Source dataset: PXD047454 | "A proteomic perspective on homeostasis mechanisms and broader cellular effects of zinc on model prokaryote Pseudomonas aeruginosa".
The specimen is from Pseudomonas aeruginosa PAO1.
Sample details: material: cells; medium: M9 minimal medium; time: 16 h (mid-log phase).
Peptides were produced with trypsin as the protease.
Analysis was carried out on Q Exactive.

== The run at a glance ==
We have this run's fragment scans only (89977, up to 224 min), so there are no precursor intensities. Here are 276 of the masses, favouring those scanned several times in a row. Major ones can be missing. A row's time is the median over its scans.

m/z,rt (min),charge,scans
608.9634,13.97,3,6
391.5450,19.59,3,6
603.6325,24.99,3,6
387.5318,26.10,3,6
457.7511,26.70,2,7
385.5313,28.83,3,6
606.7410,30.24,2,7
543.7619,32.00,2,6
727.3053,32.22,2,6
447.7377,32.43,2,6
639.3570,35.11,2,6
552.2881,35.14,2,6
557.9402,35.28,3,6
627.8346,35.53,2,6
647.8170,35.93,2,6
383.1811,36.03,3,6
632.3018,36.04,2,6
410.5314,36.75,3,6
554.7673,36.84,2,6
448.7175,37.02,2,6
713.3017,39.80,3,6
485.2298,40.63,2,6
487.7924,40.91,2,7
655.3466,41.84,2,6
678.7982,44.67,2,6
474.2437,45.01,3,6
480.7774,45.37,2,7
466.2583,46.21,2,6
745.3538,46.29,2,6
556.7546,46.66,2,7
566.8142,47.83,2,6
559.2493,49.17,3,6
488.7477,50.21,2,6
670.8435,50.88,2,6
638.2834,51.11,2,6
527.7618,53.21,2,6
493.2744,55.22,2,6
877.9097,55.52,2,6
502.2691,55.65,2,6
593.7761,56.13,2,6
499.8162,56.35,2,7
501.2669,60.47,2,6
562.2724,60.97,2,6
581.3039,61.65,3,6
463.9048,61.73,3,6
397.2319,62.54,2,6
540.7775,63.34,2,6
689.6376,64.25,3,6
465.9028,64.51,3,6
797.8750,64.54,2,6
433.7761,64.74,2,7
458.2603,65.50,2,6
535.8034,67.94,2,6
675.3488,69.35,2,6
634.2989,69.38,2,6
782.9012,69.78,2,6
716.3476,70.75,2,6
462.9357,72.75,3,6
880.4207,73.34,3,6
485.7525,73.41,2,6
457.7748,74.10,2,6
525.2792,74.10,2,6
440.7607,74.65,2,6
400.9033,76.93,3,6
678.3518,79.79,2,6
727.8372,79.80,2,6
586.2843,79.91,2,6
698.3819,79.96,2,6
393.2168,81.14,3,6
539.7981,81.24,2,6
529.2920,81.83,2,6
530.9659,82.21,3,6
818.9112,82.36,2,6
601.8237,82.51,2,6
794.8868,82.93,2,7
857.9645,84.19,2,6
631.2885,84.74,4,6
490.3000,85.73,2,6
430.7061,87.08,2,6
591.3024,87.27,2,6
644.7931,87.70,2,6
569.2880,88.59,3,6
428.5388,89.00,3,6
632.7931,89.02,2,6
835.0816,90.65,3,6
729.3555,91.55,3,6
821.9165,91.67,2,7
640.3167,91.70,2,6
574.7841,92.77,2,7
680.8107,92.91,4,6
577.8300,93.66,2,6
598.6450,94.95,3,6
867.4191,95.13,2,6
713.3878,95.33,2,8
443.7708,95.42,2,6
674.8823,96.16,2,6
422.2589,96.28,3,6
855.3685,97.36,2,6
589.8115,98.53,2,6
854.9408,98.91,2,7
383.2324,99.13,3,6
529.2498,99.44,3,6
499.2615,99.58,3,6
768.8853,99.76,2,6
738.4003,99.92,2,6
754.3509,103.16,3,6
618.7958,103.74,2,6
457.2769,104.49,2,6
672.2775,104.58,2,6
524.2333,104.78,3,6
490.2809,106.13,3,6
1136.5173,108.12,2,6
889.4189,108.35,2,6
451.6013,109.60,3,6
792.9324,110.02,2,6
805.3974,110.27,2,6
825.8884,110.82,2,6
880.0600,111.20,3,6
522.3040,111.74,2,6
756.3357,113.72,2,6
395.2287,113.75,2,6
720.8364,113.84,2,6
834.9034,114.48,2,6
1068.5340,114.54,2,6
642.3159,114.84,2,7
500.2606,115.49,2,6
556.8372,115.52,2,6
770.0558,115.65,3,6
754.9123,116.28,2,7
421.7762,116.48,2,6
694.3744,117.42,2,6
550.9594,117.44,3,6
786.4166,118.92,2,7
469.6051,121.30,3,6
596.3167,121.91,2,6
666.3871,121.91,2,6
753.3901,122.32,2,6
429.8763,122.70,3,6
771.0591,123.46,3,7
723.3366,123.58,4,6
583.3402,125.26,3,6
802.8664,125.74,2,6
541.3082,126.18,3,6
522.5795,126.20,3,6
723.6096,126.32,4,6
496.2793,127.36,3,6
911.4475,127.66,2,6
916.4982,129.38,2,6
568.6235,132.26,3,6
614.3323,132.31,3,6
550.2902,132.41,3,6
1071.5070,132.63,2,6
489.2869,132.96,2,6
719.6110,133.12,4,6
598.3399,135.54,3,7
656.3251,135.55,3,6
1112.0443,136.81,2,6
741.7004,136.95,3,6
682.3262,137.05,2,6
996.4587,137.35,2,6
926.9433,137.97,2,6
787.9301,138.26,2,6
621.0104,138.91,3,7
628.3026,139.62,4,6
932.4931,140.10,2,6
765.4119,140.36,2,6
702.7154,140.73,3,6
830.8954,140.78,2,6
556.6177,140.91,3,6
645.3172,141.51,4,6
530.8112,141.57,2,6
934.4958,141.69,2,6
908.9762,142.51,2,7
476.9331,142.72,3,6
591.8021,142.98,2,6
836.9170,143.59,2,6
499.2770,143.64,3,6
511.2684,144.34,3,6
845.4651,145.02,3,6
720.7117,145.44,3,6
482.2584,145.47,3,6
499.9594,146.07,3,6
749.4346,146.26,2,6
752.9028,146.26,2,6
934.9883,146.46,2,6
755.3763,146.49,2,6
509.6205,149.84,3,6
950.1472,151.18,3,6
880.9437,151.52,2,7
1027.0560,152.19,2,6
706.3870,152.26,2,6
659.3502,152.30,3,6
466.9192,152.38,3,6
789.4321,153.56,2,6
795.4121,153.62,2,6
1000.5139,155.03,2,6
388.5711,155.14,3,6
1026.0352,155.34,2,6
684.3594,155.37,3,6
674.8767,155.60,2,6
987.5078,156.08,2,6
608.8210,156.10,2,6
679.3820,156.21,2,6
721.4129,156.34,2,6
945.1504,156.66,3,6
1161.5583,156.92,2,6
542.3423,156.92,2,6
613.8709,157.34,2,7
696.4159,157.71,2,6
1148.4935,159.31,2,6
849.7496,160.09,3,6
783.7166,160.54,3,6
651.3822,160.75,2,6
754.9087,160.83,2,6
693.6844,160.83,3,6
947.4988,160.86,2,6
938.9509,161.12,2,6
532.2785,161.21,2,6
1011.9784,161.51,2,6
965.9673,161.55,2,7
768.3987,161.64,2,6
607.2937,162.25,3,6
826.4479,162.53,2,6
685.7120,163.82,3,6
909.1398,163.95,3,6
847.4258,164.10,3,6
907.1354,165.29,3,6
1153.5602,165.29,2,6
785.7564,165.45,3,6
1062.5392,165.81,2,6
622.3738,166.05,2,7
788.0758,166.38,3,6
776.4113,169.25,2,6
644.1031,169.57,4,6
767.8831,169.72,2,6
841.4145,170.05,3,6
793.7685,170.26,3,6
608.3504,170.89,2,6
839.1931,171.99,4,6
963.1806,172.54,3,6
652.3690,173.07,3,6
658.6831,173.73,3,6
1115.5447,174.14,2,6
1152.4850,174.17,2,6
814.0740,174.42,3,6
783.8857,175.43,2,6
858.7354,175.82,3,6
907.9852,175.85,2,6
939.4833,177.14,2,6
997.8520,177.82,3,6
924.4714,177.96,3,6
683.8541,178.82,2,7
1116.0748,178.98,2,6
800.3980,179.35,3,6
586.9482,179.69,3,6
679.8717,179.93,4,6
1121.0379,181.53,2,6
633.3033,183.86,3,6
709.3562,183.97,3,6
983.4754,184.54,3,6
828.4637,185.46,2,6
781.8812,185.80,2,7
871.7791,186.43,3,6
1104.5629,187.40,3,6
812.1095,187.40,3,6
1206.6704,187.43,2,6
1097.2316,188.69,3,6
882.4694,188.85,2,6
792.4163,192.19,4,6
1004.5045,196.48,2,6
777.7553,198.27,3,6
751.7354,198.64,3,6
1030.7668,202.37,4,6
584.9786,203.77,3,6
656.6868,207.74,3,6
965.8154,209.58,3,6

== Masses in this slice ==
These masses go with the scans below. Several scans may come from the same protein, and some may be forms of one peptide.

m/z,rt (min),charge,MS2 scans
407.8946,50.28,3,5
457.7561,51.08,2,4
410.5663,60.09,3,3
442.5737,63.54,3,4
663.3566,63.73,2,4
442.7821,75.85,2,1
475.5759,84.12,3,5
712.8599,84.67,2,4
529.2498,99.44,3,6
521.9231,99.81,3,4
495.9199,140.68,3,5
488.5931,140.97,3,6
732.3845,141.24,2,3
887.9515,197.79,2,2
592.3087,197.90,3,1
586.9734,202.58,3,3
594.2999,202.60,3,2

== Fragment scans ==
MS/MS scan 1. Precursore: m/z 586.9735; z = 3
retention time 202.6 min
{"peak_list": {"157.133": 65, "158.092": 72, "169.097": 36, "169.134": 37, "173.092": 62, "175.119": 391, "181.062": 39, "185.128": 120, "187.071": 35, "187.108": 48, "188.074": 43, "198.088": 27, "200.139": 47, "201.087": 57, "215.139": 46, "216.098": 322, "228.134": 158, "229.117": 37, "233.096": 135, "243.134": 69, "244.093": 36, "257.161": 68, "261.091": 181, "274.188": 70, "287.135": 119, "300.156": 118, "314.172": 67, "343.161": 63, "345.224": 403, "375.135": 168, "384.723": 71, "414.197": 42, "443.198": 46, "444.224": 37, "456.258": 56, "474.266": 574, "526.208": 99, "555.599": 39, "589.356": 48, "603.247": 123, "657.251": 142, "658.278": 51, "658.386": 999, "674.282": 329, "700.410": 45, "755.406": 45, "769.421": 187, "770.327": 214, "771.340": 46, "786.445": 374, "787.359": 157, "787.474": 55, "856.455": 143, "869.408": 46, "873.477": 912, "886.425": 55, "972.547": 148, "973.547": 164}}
Peak labels: 175.119 (y1), 274.188 (y2), 345.224 (y3), 474.266 (y4), 658.386 (y6), 786.445 (y7), 873.477 (y8), 972.547 (y9), 261.091 (b2), 375.135 (b3), 603.247 (b5), 674.282 (b6), 787.359 (b7), 886.425 (b8), 158.092 (y1-NH3), 257.161 (y2-NH3), 456.258 (y4-H2O), 769.421 (y7-NH3), 384.723 (y7-H2O^2), 856.455 (y8-NH3), 657.251 (b6-NH3), 869.408 (b8-NH3), 233.096 (a2), 157.133 (int AL-CO), 169.097 (int VS-H2O), 173.092 (int EA-CO), 185.128 (int AL), 187.071 (int DA), 187.108 (int VS), 198.088 (int SQ-H2O), 200.139 (int NL-CO), 201.087 (int EA), 215.139 (int LE-CO), 216.098 (int SQ), 228.134 (int NL), 229.117 (int LD), 243.134 (int LE), 244.093 (int EN), 287.135 (int SQA), 300.156 (int LDA), 314.172 (int ALE), 343.161 (int NLD), 414.197 (int NLDA), 973.547 (y9 13C)
Peptide: MENLDALVSQALEAVR
How sure: near certain

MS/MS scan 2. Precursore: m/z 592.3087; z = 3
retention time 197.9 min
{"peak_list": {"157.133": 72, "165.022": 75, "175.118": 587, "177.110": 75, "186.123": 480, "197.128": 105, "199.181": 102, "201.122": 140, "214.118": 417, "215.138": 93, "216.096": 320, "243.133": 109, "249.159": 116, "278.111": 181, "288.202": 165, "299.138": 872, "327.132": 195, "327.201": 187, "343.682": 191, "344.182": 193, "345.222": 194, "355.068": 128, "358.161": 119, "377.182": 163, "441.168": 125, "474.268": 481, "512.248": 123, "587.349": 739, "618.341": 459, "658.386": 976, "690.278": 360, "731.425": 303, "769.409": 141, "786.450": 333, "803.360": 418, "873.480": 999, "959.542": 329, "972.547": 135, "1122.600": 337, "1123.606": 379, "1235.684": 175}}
Against scan 1, the neutral mass is about 16.01 Da heavier. Recurring here: that scan's y1, y3, y4, y6, y7, y8 and y9. Moved by the same mass: scan 1's b6 to 690.278, b7 to 803.360.
Peak labels: 175.118 (y1), 345.222 (y3), 474.268 (y4), 587.349 (y5), 658.386 (y6), 786.450 (y7), 873.480 (y8), 972.547 (y9), 690.278 (b6), 803.360 (b7), 769.409 (y7-NH3), 215.138 (int LE-CO), 216.096 (int SQ), 243.133 (int LE)
Peptide: M[Oxidation]ENLDALVSQALEAVR
How sure: very likely
Probably mixed in: YYNVIYDIIEDVKK/3 at m/z 592.31, with 327.132 (b2), 618.341 (y5), 731.425 (y6), 959.542 (y8), 1122.600 (y9), 1235.684 (y10)

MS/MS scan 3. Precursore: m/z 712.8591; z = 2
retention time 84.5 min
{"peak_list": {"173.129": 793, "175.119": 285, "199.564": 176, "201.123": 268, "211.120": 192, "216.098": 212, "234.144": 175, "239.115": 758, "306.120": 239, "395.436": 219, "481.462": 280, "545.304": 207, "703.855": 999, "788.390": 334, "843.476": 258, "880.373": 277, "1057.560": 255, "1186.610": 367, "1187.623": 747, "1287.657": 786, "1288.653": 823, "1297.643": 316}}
Peak labels: 175.119 (y1), 545.304 (y4), 843.476 (y7), 1057.560 (y9), 1186.610 (y10), 1287.657 (y11), 239.115 (b2), 211.120 (a2), 703.855 (p-H2O^2), 1288.653 (y11 13C)
Peptide: HTEDVNALEQIR
How sure: near certain

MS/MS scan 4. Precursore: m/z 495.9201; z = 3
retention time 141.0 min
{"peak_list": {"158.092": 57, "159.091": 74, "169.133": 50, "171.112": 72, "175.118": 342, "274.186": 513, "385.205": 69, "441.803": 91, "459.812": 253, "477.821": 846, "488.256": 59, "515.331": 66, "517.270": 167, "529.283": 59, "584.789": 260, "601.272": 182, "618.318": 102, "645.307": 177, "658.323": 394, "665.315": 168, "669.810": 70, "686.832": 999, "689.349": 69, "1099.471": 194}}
Peak labels: no ion series assigned
Peptide: unassigned

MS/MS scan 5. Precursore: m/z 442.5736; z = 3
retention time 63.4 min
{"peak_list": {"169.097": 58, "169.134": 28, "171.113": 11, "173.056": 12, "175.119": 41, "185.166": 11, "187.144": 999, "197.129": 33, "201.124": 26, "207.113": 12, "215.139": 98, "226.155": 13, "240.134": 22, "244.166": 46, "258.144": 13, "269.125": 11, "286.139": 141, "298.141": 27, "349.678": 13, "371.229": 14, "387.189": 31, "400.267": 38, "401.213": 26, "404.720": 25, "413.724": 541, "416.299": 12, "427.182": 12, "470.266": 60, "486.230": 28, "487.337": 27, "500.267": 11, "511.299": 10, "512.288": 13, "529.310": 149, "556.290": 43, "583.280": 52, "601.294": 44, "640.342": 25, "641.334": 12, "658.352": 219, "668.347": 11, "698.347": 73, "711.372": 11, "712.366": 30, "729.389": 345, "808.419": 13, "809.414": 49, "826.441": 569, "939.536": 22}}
Peak labels: 244.166 (y2), 400.267 (y3), 529.310 (y4), 658.352 (y5), 729.389 (y6), 826.441 (y7), 413.724 (y7^2), 470.266 (y8^2), 556.290 (y10^2), 215.139 (b2), 387.189 (b4), 500.267 (b5), 226.155 (y2-H2O), 511.299 (y4-H2O), 640.342 (y5-H2O), 711.372 (y6-H2O), 712.366 (y6-NH3), 809.414 (y7-NH3), 404.720 (y7-H2O^2), 197.129 (b2-H2O), 187.144 (a2), 169.097 (int PA), 171.113 (int LG), 173.056 (int GD), 286.139 (int LGD), 298.141 (int PAE), 427.182 (int PAEE), 486.230 (int AEER), 583.280 (int PAEER)
Peptide: TLGDLPAEERPK
How sure: near certain

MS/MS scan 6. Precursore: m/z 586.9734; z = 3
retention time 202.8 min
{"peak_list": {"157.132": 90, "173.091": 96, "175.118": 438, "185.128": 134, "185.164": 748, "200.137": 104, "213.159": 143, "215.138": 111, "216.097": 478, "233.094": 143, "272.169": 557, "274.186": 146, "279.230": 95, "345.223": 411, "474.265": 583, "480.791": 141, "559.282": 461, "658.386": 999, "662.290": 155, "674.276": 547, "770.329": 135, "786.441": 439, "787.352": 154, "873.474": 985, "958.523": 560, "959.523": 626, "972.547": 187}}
The same precursor as scan 1 and at about the same time. Recurring here: that scan's y1, y2, y3, y4, y6, y7, y8 and y9.
Peak labels: 175.118 (y1), 274.186 (y2), 345.223 (y3), 474.265 (y4), 658.386 (y6), 786.441 (y7), 873.474 (y8), 972.547 (y9), 674.276 (b6), 787.352 (b7), 770.329 (b7-NH3), 233.094 (a2), 157.132 (int AL-CO), 185.128 (int AL), 185.164 (int LV-CO), 213.159 (int LV), 216.097 (int SQ)
Peptide: MENLDALVSQALEAVR
How sure: near certain

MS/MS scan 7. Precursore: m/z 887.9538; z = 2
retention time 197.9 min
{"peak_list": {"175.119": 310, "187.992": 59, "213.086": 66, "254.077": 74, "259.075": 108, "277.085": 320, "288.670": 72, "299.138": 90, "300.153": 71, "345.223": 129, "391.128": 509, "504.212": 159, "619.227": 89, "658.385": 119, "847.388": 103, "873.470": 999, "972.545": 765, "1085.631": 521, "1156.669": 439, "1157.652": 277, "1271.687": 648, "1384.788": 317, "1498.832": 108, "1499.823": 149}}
Same neutral mass as scan 2, at another charge and at about the same time. The peaks in common include scan 2's y1, y3, y6, y8 and y9.
Peak labels: 175.119 (y1), 345.223 (y3), 658.385 (y6), 873.470 (y8), 972.545 (y9), 1085.631 (y10), 1156.669 (y11), 1271.687 (y12), 1384.788 (y13), 1498.832 (y14), 277.085 (b2), 391.128 (b3), 504.212 (b4), 213.086 (b2-CH4SO), 259.075 (b2-H2O), 300.153 (int LDA), 1499.823 (y14 13C)
Peptide: M[Oxidation]ENLDALVSQALEAVR
How sure: near certain

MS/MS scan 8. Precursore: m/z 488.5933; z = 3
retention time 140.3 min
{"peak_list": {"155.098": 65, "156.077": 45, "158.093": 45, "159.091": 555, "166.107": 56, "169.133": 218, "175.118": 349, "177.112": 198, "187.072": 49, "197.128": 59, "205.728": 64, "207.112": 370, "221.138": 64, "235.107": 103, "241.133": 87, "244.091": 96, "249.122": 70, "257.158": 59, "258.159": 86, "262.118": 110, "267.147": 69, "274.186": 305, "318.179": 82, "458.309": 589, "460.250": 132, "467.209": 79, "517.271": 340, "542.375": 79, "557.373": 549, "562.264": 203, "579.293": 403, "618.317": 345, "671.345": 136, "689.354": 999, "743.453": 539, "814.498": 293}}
Peak labels: 175.118 (y1), 274.186 (y2), 460.250 (y4), 517.271 (y5), 618.317 (y6), 689.354 (y7), 318.179 (b3), 579.293 (b5), 158.093 (y1-NH3), 257.158 (y2-NH3), 671.345 (y7-H2O), 562.264 (b5-NH3), 169.133 (int PV-CO), 187.072 (int GE), 197.128 (int PV), 244.091 (int GGE), 262.118 (int FN)
Peptide: IGFFNPVATGGEVR
How sure: near certain

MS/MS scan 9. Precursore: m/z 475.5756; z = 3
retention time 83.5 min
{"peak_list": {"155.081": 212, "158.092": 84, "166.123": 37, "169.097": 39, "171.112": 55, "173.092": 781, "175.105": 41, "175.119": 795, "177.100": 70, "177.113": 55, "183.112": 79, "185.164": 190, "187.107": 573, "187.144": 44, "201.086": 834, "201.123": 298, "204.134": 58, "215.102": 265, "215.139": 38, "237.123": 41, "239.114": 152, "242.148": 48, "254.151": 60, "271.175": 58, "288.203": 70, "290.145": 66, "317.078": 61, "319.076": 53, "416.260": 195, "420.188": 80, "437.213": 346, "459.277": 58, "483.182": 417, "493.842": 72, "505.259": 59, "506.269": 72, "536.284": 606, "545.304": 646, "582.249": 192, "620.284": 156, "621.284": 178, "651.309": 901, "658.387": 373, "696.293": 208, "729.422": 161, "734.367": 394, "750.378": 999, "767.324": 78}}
The same neutral mass as scan 3, at another charge. Recurring here: that scan's b2, y1 and y4.
Peak labels: 175.119 (y1), 288.203 (y2), 416.260 (y3), 545.304 (y4), 658.387 (y5), 729.422 (y6), 239.114 (b2), 483.182 (b4), 582.249 (b5), 696.293 (b6), 767.324 (b7), 158.092 (y1-NH3), 271.175 (y2-NH3)
Peptide: HTEDVNALEQIR
How sure: near certain
Probably mixed in: AEVDVFDR/2 at m/z 475.73, with 201.086 (b2), 290.145 (y2), 437.213 (y3), 536.284 (y4), 651.309 (y5), 750.378 (y6)

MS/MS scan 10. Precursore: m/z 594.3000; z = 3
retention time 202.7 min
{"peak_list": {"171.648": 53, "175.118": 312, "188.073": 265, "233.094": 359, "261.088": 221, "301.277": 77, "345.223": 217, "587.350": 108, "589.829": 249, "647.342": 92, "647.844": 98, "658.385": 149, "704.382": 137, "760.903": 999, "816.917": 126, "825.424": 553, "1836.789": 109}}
Peak labels: 175.118 (y1), 345.223 (y3), 587.350 (y5), 658.385 (y6), 647.342 (y12^2), 760.903 (y14^2), 825.424 (y15^2), 261.088 (b2), 816.917 (y15-NH3^2), 233.094 (a2), 647.844 (y12^2 13C)
Peptide: MENLDALVSQALEAVR and a sodium ion in place of a proton (+21.982 Da), position not fixed by the fragments
How sure: toss-up

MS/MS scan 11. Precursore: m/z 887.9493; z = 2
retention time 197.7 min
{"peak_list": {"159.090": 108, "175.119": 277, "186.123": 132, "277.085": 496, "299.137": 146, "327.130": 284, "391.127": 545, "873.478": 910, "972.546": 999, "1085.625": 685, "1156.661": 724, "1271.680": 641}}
The same precursor as scan 7 and at about the same time. Shared peaks include scan 7's b2, b3, y1, y8, y9, y10, y11 and y12.
Peak labels: 175.119 (y1), 873.478 (y8), 972.546 (y9), 1085.625 (y10), 1156.661 (y11), 1271.680 (y12), 277.085 (b2), 391.127 (b3), 327.130 (b3-CH4SO)
Peptide: M[Oxidation]ENLDALVSQALEAVR
How sure: near certain

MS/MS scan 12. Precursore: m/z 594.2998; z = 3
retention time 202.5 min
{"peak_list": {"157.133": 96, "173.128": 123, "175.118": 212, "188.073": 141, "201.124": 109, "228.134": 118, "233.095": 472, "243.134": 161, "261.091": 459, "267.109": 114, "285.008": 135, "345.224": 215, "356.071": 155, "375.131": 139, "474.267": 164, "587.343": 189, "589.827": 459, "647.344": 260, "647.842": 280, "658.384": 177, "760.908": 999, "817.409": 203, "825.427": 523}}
Relative to scan 1, this peptide measures about 21.98 Da heavier. Recurring here: scan 1's b2, b3, y1, y3, y4 and y6.
Peak labels: 175.118 (y1), 345.224 (y3), 474.267 (y4), 587.343 (y5), 658.384 (y6), 647.344 (y12^2), 760.908 (y14^2), 825.427 (y15^2), 261.091 (b2), 375.131 (b3), 233.095 (a2), 228.134 (int NL), 243.134 (int LE), 647.842 (y12^2 13C)
Peptide: MENLDALVSQALEAVR plus a sodium ion in place of a proton (+21.982 Da), site not determined
How sure: very likely

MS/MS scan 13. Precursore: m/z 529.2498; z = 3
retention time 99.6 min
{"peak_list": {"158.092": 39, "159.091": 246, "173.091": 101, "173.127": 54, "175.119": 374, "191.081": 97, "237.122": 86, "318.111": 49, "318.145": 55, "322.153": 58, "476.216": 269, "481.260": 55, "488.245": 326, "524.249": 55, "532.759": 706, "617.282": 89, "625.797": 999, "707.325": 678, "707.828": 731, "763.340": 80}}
Peak labels: 175.119 (y1), 476.216 (y9^2), 532.759 (y10^2), 625.797 (y11^2), 707.325 (y12^2), 173.091 (b2), 158.092 (y1-NH3), 524.249 (y10-NH3^2), 617.282 (y11-NH3^2), 318.145 (b3-H2O), 159.091 (imm W), 707.828 (y12^2 13C)
Peptide: ATYWLGQGAQPSER plus a sodium ion in place of a proton (+21.982 Da), site not determined
How sure: toss-up

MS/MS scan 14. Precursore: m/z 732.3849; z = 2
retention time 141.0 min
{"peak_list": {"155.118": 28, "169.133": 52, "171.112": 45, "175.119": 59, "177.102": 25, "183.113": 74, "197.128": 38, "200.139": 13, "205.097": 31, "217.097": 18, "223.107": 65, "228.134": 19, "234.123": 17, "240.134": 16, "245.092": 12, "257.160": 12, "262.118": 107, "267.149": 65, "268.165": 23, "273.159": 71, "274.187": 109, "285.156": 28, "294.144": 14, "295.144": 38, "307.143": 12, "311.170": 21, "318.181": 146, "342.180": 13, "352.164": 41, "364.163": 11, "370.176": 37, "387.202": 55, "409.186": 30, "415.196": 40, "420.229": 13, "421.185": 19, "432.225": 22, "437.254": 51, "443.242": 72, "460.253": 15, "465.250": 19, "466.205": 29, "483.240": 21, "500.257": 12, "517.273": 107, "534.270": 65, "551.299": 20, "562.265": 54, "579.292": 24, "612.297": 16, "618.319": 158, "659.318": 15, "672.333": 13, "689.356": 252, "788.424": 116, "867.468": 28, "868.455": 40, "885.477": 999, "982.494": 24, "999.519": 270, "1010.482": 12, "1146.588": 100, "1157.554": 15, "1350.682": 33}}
Same neutral mass as scan 8, in a different charge state. The peaks in common include that scan's b3, b5, y1, y2, y4, y5, y6 and y7.
Peak labels: 175.119 (y1), 274.187 (y2), 460.253 (y4), 517.273 (y5), 618.319 (y6), 689.356 (y7), 788.424 (y8), 885.477 (y9), 443.242 (y9^2), 999.519 (y10), 1146.588 (y11), 1350.682 (y13), 171.112 (b2), 318.181 (b3), 465.250 (b4), 579.292 (b5), 257.160 (y2-NH3), 672.333 (y7-NH3), 867.468 (y9-H2O), 868.455 (y9-NH3), 982.494 (y10-NH3), 562.265 (b5-NH3), 659.318 (b6-NH3), 437.254 (a4), 551.299 (a5), 169.133 (int PV-CO), 177.102 (int GF-CO), 197.128 (int PV), 205.097 (int GF), 234.123 (int FN-CO), 262.118 (int FN), 267.149 (int FF-CO), 268.165 (int PVA), 295.144 (int FF), 311.170 (int NPV), 352.164 (int GFF), 409.186 (int FFN), 466.205 (int GFFN)
Peptide: IGFFNPVATGGEVR
How sure: near certain

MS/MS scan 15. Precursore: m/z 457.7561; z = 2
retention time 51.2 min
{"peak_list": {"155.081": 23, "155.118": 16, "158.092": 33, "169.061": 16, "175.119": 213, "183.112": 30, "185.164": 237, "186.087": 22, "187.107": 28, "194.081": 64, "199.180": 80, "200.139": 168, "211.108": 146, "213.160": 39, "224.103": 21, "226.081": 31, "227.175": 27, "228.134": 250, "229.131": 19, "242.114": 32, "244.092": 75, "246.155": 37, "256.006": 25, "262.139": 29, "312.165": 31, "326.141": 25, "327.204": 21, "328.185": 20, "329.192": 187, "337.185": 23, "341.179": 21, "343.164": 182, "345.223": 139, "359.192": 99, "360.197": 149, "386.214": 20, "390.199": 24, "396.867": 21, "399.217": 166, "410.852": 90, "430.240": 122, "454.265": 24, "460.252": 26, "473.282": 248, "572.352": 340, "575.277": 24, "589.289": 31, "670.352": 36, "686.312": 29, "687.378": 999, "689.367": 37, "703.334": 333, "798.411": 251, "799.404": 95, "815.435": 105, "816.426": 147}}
Peak labels: 175.119 (y1), 246.155 (y2), 360.197 (y3), 473.282 (y4), 572.352 (y5), 687.378 (y6), 815.435 (y7), 228.134 (b2), 343.164 (b3), 158.092 (y1-NH3), 229.131 (y2-NH3), 670.352 (y6-NH3), 798.411 (y7-NH3), 399.217 (y7-H2O^2), 211.108 (b2-NH3), 200.139 (a2), 186.087 (int NA), 244.092 (int QD), 328.185 (int DVL)
Peptide: VQDVLNAR
How sure: near certain
Probably mixed in: VLNEDGLR/2 at m/z 458.25, with 213.160 (b2), 327.204 (b3), 345.223 (y3), 460.252 (y4), 589.289 (y5), 703.334 (y6)

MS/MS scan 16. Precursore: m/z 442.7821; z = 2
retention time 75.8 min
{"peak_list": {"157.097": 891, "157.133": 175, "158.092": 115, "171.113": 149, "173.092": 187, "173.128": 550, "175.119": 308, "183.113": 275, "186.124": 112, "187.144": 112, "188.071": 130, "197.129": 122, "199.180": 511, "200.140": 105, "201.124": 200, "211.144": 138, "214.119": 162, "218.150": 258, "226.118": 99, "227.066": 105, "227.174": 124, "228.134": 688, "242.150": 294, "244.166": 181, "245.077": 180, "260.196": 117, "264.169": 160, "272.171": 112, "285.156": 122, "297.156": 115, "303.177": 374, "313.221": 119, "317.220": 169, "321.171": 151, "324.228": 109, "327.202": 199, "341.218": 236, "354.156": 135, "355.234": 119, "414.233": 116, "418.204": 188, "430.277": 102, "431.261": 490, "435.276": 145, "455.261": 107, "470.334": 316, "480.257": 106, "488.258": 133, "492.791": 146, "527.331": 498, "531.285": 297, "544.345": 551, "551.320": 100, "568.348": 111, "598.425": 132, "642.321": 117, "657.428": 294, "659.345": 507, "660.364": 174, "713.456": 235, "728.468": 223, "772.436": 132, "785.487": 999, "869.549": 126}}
Peak labels: 218.150 (y2), 317.220 (y3), 431.261 (y4), 544.345 (y5), 657.428 (y6), 728.468 (y7), 785.487 (y8), 157.097 (b2), 228.134 (b3), 341.218 (b4), 568.348 (b6), 201.124 (y2-NH3), 414.233 (y4-NH3), 551.320 (b6-NH3), 200.140 (a3), 313.221 (a4), 242.150 (int GAL), 285.156 (int NVA), 327.202 (int INV), 355.234 (int GALI)
Peptide: VGALINVAK
How sure: near certain
Probably mixed in: ATVADGVDKPLLK/3 at m/z 442.93, with 173.092 (b2), 260.196 (y2), 470.334 (y4), 598.425 (y5), 713.456 (y6), 869.549 (y8)

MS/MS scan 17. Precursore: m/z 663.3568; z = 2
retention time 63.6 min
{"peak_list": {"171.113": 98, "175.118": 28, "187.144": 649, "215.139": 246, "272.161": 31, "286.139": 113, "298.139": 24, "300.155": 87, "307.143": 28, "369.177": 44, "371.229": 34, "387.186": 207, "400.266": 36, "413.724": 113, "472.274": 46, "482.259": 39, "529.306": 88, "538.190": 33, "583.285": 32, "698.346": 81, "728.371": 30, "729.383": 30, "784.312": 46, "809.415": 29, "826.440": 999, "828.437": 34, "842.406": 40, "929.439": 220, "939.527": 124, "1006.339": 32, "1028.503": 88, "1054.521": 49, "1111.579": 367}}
Same neutral mass as scan 5, in a different charge state and at about the same time. The peaks in common include scan 5's b2, b4, y3, y4, y6, y7 and y7^2.
Peak labels: 400.266 (y3), 529.306 (y4), 729.383 (y6), 826.440 (y7), 413.724 (y7^2), 939.527 (y8), 1111.579 (y10), 215.139 (b2), 272.161 (b3), 387.186 (b4), 809.415 (y7-NH3), 369.177 (b4-H2O), 482.259 (b5-H2O), 187.144 (a2), 171.113 (int LG), 286.139 (int LGD), 298.139 (int PAE), 583.285 (int PAEER)
Peptide: TLGDLPAEERPK
How sure: near certain

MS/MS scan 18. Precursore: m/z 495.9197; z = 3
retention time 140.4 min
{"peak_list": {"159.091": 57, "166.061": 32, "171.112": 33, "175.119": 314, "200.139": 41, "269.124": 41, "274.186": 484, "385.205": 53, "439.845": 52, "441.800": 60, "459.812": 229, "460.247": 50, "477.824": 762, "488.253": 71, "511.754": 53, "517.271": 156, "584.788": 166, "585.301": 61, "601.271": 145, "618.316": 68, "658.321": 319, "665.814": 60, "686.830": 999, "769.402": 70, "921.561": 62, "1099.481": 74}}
Peak labels: no ion series assigned
Peptide: unknown

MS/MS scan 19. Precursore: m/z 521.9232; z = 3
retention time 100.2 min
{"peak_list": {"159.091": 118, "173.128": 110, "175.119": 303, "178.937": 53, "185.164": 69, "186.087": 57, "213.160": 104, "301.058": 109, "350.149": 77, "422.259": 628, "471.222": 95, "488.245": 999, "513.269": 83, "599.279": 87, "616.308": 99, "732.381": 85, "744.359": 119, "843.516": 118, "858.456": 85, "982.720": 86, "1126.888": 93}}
Peak labels: 175.119 (y1), 488.245 (y4), 616.308 (y5), 744.359 (y7), 471.222 (y4-NH3), 599.279 (y5-NH3), 186.087 (int GQ), 350.149 (int YW), 159.091 (imm W)
Peptide: ATYWLGQGAQPSER
How sure: very likely

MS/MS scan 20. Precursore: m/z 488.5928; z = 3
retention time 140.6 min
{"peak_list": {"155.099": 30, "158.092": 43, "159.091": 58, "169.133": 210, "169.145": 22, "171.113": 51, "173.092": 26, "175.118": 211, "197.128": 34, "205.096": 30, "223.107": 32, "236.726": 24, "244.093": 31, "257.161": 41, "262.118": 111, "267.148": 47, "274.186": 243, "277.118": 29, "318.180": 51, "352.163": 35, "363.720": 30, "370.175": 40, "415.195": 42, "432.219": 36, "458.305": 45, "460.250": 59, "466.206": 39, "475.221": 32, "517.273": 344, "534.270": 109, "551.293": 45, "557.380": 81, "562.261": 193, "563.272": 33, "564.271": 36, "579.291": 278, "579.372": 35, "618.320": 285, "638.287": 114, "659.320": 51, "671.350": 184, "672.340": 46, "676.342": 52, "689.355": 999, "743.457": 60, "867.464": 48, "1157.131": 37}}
Same neutral mass as scan 14, in a different charge state and at about the same time. Shared peaks include that scan's b3, b5, y1, y2, y4, y5, y6 and y7.
Peak labels: 175.118 (y1), 274.186 (y2), 460.250 (y4), 517.273 (y5), 618.320 (y6), 689.355 (y7), 171.113 (b2), 318.180 (b3), 579.291 (b5), 676.342 (b6), 158.092 (y1-NH3), 257.161 (y2-NH3), 671.350 (y7-H2O), 867.464 (y9-H2O), 562.261 (b5-NH3), 659.320 (b6-NH3), 551.293 (a5), 169.133 (int PV-CO), 173.092 (int AT), 197.128 (int PV), 205.096 (int GF), 244.093 (int GGE), 262.118 (int FN), 352.163 (int GFF), 466.206 (int GFFN)
Peptide: IGFFNPVATGGEVR
How sure: near certain

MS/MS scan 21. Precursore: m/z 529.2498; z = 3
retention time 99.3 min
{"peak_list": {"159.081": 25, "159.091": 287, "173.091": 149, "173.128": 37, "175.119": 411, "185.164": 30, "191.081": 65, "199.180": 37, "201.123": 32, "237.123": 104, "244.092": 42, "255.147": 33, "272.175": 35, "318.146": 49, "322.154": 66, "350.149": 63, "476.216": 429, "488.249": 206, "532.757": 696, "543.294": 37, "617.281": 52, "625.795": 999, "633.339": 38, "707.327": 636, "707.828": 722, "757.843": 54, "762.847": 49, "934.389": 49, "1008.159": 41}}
Peak labels: 175.119 (y1), 476.216 (y9^2), 532.757 (y10^2), 625.795 (y11^2), 707.327 (y12^2), 173.091 (b2), 934.389 (y9-NH3), 617.281 (y11-NH3^2), 318.146 (b3-H2O), 322.154 (int YW-CO), 350.149 (int YW), 159.091 (imm W), 707.828 (y12^2 13C)
Peptide: ATYWLGQGAQPSER and a sodium ion in place of a proton (+21.982 Da), position not fixed by the fragments
How sure: toss-up

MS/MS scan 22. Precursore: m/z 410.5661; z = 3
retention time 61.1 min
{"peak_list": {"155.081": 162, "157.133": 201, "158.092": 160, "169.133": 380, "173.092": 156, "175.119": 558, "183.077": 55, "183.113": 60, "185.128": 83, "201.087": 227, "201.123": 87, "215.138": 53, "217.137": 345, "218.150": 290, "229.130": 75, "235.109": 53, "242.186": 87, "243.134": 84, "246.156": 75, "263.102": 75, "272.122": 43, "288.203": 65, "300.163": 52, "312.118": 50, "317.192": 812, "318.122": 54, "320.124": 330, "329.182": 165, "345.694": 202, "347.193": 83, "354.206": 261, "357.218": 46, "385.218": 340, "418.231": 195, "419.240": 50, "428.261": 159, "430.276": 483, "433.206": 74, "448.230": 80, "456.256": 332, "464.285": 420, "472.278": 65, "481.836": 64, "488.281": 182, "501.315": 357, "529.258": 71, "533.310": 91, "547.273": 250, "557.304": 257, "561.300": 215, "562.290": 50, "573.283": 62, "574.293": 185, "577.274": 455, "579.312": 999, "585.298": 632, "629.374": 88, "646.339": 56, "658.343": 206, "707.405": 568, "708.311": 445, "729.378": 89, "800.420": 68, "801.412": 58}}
Peak labels: 175.119 (y1), 246.156 (y2), 317.192 (y3), 430.276 (y4), 501.315 (y5), 629.374 (y7), 472.278 (b4), 658.343 (b6), 729.378 (b7), 800.420 (b8), 158.092 (y1-NH3), 229.130 (y2-NH3), 300.163 (y3-NH3)
Peptide: KTELEGAALAAR
How sure: near certain
Probably mixed in: RVEAEVEAEAK/3 at m/z 410.88, with 218.150 (y2), 347.193 (y3), 385.218 (b3), 418.231 (y4), 456.256 (b4), 547.273 (y5), 585.298 (b5), 646.339 (y6)

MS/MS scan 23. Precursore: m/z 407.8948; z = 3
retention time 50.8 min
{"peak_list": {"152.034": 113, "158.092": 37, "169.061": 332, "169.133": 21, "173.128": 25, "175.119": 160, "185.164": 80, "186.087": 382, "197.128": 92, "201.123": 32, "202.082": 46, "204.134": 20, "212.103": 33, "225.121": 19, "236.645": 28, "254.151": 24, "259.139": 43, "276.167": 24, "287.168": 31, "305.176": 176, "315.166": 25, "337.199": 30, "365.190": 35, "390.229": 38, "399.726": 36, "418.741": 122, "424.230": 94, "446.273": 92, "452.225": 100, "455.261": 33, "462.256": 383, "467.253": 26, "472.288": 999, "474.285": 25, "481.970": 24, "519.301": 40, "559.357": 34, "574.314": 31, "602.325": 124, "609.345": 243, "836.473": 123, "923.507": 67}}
Peak labels: 175.119 (y1), 276.167 (y2), 472.288 (y4), 236.645 (y4^2), 609.345 (y5), 305.176 (y5^2), 390.229 (y7^2), 836.473 (y8), 418.741 (y8^2), 923.507 (y9), 462.256 (y9^2), 186.087 (b2), 259.139 (y2-NH3), 455.261 (y4-NH3), 574.314 (y11-NH3^2), 169.061 (b2-NH3), 158.092 (a2), 169.133 (int PV-CO), 173.128 (int LS-CO), 197.128 (int PV), 201.123 (int LS), 202.082 (int SGG), 315.166 (int LSGG), 365.190 (int GGLH)
Peptide: GQLSGGLHPVTR
How sure: near certain

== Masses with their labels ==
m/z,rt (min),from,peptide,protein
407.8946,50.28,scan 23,GQLSGGLHPVTR,pheS
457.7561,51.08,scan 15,VQDVLNAR,pheS
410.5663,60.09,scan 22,KTELEGAALAAR,pheS
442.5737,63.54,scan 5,TLGDLPAEERPK,pheS
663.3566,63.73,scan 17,TLGDLPAEERPK,pheS
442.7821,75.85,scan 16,VGALINVAK,pheS
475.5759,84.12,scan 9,HTEDVNALEQIR,pheS
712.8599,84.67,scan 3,HTEDVNALEQIR,pheS
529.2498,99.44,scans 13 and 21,ATYWLGQGAQPSER with a sodium ion in place of a proton (+21.982 Da) (unlocalised) (only a guess),"rpsP, if the peptide is right"
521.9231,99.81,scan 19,ATYWLGQGAQPSER,rpsP
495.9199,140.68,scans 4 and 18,not assigned,-
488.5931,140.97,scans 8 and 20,IGFFNPVATGGEVR,rpsP
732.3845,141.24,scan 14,IGFFNPVATGGEVR,rpsP
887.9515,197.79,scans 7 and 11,M[Oxidation]ENLDALVSQALEAVR,pheS
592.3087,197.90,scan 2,M[Oxidation]ENLDALVSQALEAVR,pheS
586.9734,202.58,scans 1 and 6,MENLDALVSQALEAVR,pheS
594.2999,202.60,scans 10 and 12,"MENLDALVSQALEAVR plus a sodium ion in place of a proton (+21.982 Da), site not determined",pheS

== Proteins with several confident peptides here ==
- Scans 1, 2, 3, 5, 6, 7, 9, 11, 12, 15, 16, 17, 22 and 23: 7 peptides of Phenylalanine--tRNA ligase alpha subunit (pheS, Q9I0A3). These scans cover residues 1-28, 44-64, 67-86 and 100-111 of its 338 residues. Scan 10 may belong here too.
- Scans 8, 14, 19 and 20: 2 peptides of Small ribosomal subunit protein bS16 (rpsP, Q9HXP9). These scans cover residues 36-49 and 57-70 of its 83 residues. Scans 13 and 21 may belong here too.